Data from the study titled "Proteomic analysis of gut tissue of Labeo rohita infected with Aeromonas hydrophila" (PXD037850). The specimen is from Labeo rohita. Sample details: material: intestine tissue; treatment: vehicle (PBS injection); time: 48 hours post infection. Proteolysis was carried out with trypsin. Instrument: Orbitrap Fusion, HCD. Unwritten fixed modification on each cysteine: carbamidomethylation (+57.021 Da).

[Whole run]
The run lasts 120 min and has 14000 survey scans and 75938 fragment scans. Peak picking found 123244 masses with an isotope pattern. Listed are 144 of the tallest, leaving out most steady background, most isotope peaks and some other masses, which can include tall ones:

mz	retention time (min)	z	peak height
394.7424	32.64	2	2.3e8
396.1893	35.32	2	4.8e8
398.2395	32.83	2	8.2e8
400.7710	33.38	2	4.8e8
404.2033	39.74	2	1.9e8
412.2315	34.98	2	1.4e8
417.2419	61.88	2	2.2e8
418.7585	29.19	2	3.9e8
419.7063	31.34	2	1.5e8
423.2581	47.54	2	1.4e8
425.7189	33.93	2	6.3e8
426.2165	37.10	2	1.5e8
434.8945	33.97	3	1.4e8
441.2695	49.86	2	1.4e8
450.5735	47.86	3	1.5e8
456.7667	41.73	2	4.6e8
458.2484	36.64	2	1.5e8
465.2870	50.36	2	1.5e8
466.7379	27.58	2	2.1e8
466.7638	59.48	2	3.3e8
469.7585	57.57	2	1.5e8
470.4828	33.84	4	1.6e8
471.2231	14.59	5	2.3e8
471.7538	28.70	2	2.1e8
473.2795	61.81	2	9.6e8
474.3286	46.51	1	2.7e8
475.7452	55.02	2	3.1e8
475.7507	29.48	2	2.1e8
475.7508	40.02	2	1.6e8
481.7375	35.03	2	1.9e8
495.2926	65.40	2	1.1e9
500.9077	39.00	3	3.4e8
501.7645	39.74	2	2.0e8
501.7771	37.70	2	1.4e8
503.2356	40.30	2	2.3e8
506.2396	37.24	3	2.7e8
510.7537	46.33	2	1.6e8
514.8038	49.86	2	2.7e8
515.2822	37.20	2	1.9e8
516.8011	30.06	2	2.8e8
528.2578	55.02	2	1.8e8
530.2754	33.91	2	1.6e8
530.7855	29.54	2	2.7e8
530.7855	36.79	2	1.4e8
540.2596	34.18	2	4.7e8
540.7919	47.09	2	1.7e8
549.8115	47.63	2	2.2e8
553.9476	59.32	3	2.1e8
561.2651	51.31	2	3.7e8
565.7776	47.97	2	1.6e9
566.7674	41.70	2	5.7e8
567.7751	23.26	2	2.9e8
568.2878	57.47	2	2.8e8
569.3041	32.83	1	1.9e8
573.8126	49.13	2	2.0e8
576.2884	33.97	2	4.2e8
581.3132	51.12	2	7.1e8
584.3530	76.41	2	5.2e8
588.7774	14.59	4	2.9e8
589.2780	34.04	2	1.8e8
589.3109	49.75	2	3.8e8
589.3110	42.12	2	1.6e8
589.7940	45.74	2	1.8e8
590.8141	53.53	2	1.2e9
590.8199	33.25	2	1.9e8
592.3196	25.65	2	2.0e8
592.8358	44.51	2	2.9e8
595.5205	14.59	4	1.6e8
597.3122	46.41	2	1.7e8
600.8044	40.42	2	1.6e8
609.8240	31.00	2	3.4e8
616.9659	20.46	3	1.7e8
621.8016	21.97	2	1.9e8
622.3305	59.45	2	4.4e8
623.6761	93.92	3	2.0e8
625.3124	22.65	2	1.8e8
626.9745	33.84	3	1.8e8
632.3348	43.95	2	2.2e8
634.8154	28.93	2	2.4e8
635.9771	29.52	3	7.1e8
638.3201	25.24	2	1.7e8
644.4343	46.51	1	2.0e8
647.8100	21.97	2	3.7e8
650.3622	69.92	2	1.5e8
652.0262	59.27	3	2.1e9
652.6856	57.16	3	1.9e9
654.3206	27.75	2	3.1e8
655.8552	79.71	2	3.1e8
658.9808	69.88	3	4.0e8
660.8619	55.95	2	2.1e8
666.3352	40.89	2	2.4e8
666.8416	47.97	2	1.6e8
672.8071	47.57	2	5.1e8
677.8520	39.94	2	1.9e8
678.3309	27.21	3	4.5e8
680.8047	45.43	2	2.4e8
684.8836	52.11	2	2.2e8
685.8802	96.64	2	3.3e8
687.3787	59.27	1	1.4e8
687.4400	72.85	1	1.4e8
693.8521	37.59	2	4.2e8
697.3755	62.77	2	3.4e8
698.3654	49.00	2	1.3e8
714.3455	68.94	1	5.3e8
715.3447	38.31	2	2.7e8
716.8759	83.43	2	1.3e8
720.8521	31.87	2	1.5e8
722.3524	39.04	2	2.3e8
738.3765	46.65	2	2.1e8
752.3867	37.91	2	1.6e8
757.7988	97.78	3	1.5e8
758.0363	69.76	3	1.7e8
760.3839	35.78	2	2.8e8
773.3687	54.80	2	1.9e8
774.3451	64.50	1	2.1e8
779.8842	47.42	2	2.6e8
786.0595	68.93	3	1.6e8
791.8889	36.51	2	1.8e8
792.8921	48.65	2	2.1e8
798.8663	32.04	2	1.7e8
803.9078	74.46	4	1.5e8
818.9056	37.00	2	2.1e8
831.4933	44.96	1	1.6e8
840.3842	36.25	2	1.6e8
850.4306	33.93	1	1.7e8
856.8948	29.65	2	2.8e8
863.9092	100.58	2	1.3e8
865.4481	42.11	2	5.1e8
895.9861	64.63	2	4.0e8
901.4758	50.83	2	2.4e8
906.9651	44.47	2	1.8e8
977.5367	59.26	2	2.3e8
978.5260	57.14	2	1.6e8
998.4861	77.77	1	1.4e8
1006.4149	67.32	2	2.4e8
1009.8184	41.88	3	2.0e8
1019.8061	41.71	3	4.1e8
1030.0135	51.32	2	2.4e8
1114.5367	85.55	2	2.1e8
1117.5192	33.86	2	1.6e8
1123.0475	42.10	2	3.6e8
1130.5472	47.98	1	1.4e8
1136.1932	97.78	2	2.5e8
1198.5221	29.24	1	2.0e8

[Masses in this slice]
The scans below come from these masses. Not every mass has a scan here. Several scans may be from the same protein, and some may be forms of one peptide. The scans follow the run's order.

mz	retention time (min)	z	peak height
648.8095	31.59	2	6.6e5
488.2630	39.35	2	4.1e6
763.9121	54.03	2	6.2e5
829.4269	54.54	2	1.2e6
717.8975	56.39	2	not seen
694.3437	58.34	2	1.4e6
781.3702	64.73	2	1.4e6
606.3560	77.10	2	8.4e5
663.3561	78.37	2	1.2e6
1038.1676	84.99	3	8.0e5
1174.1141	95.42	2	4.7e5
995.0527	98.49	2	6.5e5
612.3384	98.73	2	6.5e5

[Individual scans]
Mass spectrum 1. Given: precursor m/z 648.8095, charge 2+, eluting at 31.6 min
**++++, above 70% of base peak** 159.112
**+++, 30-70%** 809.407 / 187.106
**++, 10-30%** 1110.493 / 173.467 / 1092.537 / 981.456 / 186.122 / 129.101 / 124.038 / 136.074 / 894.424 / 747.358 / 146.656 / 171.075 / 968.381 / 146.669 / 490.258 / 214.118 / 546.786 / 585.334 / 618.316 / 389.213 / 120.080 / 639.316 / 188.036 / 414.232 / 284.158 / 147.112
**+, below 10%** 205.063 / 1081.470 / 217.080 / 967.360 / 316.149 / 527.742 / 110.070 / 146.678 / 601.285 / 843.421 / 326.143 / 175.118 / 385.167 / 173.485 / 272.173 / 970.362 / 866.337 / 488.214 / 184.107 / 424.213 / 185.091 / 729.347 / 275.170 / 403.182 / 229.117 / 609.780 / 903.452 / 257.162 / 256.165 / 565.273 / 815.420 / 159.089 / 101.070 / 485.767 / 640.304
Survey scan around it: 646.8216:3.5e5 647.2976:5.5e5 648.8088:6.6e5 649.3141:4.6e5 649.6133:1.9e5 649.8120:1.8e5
Fragment ions: immonium Q = 101.070, immonium F = 120.080, y(1)-H2O = 129.101, y(1) = 147.112, a(2) = 159.112, b(2) = 187.106, y(2) = 275.170, b(3) = 316.149, b(4)-H2O = 385.167, y(3) = 389.213, b(4) = 403.182, y(4) = 490.258, y(5)-NH3 = 601.285, y(5) = 618.316, y(6)-H2O = 729.347, y(6) = 747.358, y(7) = 894.424, y(8) = 981.456, y(9) = 1110.493
Suggested sequence: SVESFEQTNQK (99%)

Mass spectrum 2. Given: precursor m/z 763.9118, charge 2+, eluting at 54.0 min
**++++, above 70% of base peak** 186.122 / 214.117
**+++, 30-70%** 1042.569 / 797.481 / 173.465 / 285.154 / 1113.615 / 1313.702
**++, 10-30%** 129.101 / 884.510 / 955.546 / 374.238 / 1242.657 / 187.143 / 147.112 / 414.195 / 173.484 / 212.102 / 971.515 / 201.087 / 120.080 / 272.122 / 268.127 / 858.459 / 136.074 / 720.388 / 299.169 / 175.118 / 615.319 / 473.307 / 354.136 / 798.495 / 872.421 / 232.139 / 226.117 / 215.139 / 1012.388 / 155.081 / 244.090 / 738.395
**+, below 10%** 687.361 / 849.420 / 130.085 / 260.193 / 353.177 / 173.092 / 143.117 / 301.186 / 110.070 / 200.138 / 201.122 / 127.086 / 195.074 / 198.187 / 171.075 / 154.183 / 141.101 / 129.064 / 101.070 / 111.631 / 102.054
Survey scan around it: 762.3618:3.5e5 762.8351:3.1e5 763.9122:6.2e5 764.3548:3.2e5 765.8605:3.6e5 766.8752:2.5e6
Fragment ions: immonium E = 102.054, y(1)-H2O = 129.101, y(1)-NH3 = 130.085, y(1) = 147.112, int AE-CO = 173.092, a(2) = 186.122, int AE = 201.087, int PN = 212.102, b(2) = 214.117, y(2) = 260.193, b(3)-NH3 = 268.127, int AEA = 272.122, b(3) = 285.154, y(3) = 374.238, b(4) = 414.195, y(4) = 473.307, y(7) = 797.481, y(8) = 884.510, y(9) = 955.546, y(10) = 1042.569, y(11) = 1113.615, y(12) = 1242.657, y(13) = 1313.702
Suggested sequence: NVAEASASPNLVNIK (99%)

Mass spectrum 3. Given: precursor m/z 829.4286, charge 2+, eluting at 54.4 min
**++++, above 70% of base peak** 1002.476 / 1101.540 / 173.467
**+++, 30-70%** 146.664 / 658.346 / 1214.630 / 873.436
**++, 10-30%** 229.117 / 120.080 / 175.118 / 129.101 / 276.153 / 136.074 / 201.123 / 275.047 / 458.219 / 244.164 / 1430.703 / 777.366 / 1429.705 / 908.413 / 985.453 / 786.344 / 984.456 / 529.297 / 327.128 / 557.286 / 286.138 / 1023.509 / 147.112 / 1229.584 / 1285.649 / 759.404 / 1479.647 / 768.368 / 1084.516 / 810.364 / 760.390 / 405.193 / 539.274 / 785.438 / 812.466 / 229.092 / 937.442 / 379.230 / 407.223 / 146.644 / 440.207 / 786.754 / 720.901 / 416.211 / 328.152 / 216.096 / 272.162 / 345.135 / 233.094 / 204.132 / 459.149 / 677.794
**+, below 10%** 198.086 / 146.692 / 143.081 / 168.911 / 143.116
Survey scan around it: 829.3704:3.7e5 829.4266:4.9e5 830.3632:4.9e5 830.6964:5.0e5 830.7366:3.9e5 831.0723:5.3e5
Fragment ions: y(1) = 175.118, int NT-H2O = 198.086, a(2) = 201.123, int NT = 216.096, b(2) = 229.117, b(3) = 286.138, int ENT-H2O = 327.128, int ENT = 345.135, a(6) = 529.297, b(6)-H2O = 539.274, b(6) = 557.286, y(6) = 658.346, y(8) = 873.436, y(9)-H2O = 984.456, y(9)-NH3 = 985.453, y(9) = 1002.476, y(10)-NH3 = 1084.516, y(10) = 1101.540, y(11) = 1214.630, y(14) = 1429.705, y(14) M+1 = 1430.703
Suggested sequence: VEGSALVENTPGESLR (90%)

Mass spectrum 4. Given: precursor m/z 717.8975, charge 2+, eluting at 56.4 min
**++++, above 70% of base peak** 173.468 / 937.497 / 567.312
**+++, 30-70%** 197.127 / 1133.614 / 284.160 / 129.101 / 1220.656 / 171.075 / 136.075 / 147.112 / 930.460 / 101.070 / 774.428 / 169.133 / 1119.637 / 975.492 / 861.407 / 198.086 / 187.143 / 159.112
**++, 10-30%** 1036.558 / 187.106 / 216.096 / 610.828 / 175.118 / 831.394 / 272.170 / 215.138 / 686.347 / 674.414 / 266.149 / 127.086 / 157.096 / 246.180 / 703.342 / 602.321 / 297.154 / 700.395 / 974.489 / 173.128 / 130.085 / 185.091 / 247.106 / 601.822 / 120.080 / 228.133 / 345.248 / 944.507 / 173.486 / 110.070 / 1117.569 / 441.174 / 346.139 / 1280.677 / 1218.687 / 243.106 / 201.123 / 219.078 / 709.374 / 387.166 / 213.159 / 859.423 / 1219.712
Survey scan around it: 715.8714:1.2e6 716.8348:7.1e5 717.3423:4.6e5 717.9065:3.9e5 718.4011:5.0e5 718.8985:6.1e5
Fragment ions: y(1)-H2O = 129.101, y(1)-NH3 = 130.085, immonium Y = 136.075, y(1) = 147.112, int SP-CO = 157.096, int SP = 185.091, a(2) = 187.143, b(2)-H2O = 197.127, int NT-H2O = 198.086, b(2) = 215.138, int NT = 216.096, y(2) = 246.180, b(3)-H2O = 284.160, y(3) = 345.248, y(10)^2+ = 567.312, y(11)-H2O^2+ = 601.822, y(11)-NH3^2+ = 602.321, y(11)^2+ = 610.828, precursor-NH3^2+ = 709.374, y(7) = 774.428, b(8)-NH3 = 859.423, y(8) = 937.497, y(9) = 1036.558, y(10) = 1133.614, y(11) = 1220.656
Suggested sequence: ITSPVYNTDVVVK (99%)

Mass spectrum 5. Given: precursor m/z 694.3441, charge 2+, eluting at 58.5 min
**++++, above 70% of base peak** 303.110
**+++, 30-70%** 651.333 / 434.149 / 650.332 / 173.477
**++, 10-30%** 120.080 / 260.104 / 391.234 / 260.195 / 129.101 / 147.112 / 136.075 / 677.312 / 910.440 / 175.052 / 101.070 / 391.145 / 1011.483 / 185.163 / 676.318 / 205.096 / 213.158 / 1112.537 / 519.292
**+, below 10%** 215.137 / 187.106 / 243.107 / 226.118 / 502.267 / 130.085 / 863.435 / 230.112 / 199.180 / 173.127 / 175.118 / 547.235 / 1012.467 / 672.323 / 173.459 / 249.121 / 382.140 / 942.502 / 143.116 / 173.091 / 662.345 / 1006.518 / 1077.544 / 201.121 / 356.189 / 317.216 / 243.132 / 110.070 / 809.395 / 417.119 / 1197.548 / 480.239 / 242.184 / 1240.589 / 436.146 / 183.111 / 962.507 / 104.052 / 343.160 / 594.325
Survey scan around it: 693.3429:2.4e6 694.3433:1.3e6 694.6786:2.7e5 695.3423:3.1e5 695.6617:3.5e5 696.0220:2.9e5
Fragment ions: immonium F = 120.080, y(1)-H2O = 129.101, y(1)-NH3 = 130.085, y(1) = 147.112, b(2) = 205.096, y(2)-H2O = 242.184, y(2) = 260.195, y(3) = 317.216, y(7) = 809.395, y(8) = 910.440, y(9) = 1011.483, y(10) = 1112.537, y(12) = 1240.589
Suggested sequence: FGATTTSEFEGLK (99%)

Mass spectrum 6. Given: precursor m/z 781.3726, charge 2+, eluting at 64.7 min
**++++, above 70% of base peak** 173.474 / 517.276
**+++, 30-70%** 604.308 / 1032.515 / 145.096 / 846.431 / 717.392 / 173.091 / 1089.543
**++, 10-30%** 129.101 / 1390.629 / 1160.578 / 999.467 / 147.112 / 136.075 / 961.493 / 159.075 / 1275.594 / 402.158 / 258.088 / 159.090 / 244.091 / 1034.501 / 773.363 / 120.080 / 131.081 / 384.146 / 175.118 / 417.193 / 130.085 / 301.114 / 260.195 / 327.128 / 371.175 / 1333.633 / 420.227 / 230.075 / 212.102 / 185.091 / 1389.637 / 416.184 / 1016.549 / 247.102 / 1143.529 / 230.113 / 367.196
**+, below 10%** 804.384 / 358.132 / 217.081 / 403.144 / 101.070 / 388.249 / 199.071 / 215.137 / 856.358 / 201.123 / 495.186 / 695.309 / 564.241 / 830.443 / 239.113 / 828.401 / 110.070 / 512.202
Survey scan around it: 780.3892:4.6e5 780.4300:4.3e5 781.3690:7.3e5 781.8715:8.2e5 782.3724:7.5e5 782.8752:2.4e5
Fragment ions: immonium Q = 101.070, y(1)-H2O = 129.101, y(1)-NH3 = 130.085, a(2) = 145.096, y(1) = 147.112, immonium W = 159.090, b(2) = 173.091, int SP = 185.091, int LS = 201.123, b(3)-H2O = 212.102, int GGD = 230.075, b(3) = 230.113, int DQ = 244.091, int PC = 258.088, y(2) = 260.195, int GDQ = 301.114, int GGDQ = 358.132, int PCL = 371.175, b(5)-H2O = 384.146, b(5) = 402.158, y(3) = 420.227, b(6)-H2O = 512.202, y(4) = 517.276, y(5) = 604.308, y(6) = 717.392, y(7) = 846.431, y(8) = 1032.515, y(9) = 1160.578, y(10) = 1275.594, y(12) = 1389.637
Suggested sequence: TAGGDQWELSPCLK (99%)

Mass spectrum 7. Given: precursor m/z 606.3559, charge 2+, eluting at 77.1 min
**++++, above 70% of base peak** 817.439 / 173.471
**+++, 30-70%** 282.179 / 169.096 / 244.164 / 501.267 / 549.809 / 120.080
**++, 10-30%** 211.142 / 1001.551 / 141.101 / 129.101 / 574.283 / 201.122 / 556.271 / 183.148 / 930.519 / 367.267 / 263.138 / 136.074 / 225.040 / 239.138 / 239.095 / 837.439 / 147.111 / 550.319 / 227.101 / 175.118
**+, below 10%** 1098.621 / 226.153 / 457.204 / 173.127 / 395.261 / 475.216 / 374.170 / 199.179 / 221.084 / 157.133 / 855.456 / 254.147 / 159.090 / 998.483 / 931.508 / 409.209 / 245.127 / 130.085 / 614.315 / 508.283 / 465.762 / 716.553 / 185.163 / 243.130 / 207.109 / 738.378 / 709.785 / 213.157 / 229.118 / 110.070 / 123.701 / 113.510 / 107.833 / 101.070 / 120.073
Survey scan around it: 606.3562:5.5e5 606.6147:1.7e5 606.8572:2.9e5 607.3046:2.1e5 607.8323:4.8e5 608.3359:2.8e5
Fragment ions: immonium F = 120.080, y(1)-H2O = 129.101, y(1)-NH3 = 130.085, int PA-CO = 141.101, y(1) = 147.111, int PA = 169.096, int TV-CO = 173.127, a(2) = 183.148, int TV = 201.122, b(2) = 211.142, y(2)-H2O = 226.153, int PE = 227.101, y(2) = 244.164, b(3) = 282.179, a(4) = 367.267, int PEF = 374.170, b(4) = 395.261, y(8)^2+ = 465.762, int PEFT = 475.216, y(10)^2+ = 549.809, int PEFTV = 574.283, y(7) = 817.439, y(8) = 930.519, y(9) = 1001.551, y(10) = 1098.621
Suggested sequence: IPALPEFTVPK (99%)

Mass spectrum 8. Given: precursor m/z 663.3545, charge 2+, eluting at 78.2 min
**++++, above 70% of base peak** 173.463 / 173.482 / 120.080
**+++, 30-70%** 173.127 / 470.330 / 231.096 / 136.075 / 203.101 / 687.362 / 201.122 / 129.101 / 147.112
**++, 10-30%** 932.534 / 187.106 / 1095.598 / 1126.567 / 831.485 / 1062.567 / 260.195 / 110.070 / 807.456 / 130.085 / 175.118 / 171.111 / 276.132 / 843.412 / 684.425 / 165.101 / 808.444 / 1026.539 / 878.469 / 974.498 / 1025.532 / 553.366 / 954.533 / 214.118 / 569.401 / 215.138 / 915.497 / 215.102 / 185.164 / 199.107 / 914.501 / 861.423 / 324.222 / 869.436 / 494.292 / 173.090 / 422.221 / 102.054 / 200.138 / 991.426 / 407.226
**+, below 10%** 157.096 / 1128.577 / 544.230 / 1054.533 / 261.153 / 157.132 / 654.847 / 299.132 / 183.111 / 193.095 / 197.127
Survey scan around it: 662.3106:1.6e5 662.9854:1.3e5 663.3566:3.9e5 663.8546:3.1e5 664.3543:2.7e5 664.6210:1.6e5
Fragment ions: immonium E = 102.054, immonium F = 120.080, y(1)-H2O = 129.101, y(1)-NH3 = 130.085, immonium Y = 136.075, y(1) = 147.112, a(2) = 203.101, b(2) = 231.096, y(2) = 260.195, y(4) = 470.330, y(5) = 569.401, y(6) = 684.425, y(7) = 831.485, y(8) = 932.534, y(9) = 1095.598
Suggested sequence: TEYTFDVPIIK (99%)
Likely interfering peptide: TVTAM[+15.9949]DVVYALK, 2+, precursor 663.85. Ions: b(2) = 201.122, y(4) = 494.292, y(7) = 807.456, y(9) = 1025.532, y(10) = 1126.567

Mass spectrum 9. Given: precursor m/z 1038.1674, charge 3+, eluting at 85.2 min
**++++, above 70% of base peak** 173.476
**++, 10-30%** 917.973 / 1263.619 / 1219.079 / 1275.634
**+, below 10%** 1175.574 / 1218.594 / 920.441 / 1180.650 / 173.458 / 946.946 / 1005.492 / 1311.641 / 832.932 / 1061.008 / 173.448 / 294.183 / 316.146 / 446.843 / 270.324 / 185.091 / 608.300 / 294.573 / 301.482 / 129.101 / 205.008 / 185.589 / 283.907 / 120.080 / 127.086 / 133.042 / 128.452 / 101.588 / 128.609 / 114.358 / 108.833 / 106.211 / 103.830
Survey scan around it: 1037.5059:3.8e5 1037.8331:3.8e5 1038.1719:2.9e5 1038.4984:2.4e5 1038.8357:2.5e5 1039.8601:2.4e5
Fragment ions: immonium F = 120.080, y(1)-H2O = 129.101, immonium C(cam) = 133.042, b(2)-H2O = 185.091, y(2) = 294.183, y(6) = 608.300, y(10) = 920.441, y(21)^2+ = 1061.008, y(24)^2+ = 1218.594, y(13) = 1263.619
Suggested sequence: TTECALSEVIDVDTEGKPVFGPSAGADAFK at M+1 (60%)

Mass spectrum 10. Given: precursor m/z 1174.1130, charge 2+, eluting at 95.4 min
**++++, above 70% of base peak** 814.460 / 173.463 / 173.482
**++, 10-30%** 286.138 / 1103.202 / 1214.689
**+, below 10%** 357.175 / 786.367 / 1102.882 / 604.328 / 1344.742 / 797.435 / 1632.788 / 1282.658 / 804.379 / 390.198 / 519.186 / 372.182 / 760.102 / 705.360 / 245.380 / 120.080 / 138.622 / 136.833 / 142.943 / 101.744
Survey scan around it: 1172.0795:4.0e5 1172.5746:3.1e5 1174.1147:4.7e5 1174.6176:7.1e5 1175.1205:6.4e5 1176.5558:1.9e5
Fragment ions: b(3) = 286.138, b(4) = 357.175, y(3)-H2O = 372.182, y(3) = 390.198, y(5) = 604.328, b(9)-H2O = 786.367, y(7)-NH3 = 797.435, b(9) = 804.379, y(7) = 814.460, y(11) = 1214.689
Suggested sequence: DGLATSGTTSLESSLIPLTLENK (90%)

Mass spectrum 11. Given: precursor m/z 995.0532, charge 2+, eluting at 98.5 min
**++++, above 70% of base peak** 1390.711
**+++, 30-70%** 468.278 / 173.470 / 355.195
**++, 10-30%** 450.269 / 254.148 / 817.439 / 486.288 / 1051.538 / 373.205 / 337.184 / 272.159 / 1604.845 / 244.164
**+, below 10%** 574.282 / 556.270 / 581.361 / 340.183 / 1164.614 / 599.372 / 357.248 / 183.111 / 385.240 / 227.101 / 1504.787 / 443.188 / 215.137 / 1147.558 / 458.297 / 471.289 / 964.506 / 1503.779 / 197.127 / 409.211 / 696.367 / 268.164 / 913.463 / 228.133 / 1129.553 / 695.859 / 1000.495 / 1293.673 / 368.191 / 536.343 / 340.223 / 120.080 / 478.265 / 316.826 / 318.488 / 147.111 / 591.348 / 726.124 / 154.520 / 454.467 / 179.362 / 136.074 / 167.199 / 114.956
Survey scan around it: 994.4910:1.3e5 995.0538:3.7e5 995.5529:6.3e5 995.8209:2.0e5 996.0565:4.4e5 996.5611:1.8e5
Fragment ions: immonium F = 120.080, y(1) = 147.111, b(2)-H2O = 183.111, int IT-H2O = 197.127, int IT = 215.137, int PE = 227.101, y(2) = 244.164, b(3)-H2O = 254.148, b(3) = 272.159, int LPE = 340.183, a(4) = 357.248, int SAIT = 373.205, b(4) = 385.240, a(5) = 458.297, b(5)-H2O = 468.278, y(4) = 478.265, b(5) = 486.288, int PEISF = 574.282, b(6)-H2O = 581.361, y(5) = 591.348, b(6) = 599.372, y(12)^2+ = 695.859, y(12)^2+ M+1 = 696.367, y(7) = 817.439, y(8) = 964.506, y(9) = 1051.538, y(10) = 1164.614, y(11) = 1293.673, y(12) = 1390.711, y(13) = 1503.779, y(13) M+1 = 1504.787, y(14) = 1604.845
Suggested sequence: ISAITLPEISFPEISFPK (99%)

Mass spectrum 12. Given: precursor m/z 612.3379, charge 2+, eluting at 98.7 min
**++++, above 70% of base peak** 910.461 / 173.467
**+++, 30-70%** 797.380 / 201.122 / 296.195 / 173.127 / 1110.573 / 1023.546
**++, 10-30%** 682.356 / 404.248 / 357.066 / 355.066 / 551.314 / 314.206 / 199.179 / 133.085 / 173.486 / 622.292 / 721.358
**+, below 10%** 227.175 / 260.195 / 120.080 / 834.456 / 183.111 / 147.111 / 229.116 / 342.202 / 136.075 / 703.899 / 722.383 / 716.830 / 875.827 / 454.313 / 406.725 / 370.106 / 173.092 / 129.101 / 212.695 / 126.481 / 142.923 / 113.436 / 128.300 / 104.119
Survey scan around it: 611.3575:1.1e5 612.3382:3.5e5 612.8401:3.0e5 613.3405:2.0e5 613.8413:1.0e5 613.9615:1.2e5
Fragment ions: immonium F = 120.080, y(1)-H2O = 129.101, y(1) = 147.111, a(2) = 173.127, b(2)-H2O = 183.111, int IL-CO = 199.179, b(2) = 201.122, int IL = 227.175, int LD = 229.116, y(2) = 260.195, b(3)-H2O = 296.195, b(3) = 314.206, int ILD = 342.202, y(4) = 404.248, y(5) = 551.314, y(6) = 682.356, y(7) = 797.380, y(8) = 910.461, y(9) = 1023.546, y(10) = 1110.573
Suggested sequence: LSILDMFGSLK (99%)

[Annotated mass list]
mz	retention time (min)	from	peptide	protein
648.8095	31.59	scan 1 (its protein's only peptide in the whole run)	SVESFEQTNQK	C-type lectin domain family 4 member M (A0ABQ8MT42) (rests on one peptide)
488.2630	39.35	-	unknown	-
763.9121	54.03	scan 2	NVAEASASPNLVNIK	Apolipoprotein B-100-like protein (A0A498LFK2)
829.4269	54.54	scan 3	VEGSALVENTPGESLR	Apolipoprotein B-100-like protein (A0A498LFK2)
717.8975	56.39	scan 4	ITSPVYNTDVVVK	Apolipoprotein B-100-like protein (A0A498LFK2)
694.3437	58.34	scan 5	FGATTTSEFEGLK	Apolipoprotein B-100-like protein (A0A498LFK2)
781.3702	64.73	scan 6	TAGGDQWELSPCLK	Apolipoprotein B-100-like protein (A0A498LFK2)
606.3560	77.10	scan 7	IPALPEFTVPK	Apolipoprotein B-100-like protein (A0A498LFK2)
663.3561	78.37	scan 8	TEYTFDVPIIK	Apolipoprotein B-100-like protein (A0A498LFK2)
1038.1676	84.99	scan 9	TTECALSEVIDVDTEGKPVFGPSAGADAFK at M+1 (uncertain)	Apolipoprotein B-100-like protein (A0A498LFK2), if the peptide is right
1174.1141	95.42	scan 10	DGLATSGTTSLESSLIPLTLENK	Apolipoprotein B-100-like protein (A0A498LFK2)
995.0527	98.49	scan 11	ISAITLPEISFPEISFPK	Apolipoprotein B-100-like protein (A0A498LFK2)
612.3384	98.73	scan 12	LSILDMFGSLK	Apolipoprotein B-100-like protein (A0A498LFK2)

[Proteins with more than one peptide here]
- Scans 2, 3, 4, 5, 6, 7, 8, 10, 11 and 12: 10 peptides of Apolipoprotein B-100-like protein (ROHU_027250, A0A498LFK2). These scans cover residues 1186-1196, 1325-1340, 1506-1520, 1567-1589, 2492-2509, 2863-2875, 2959-2969, 3139-3151, 3610-3623 and 3871-3881 of its 4091 residues. Scan 9 may belong here too.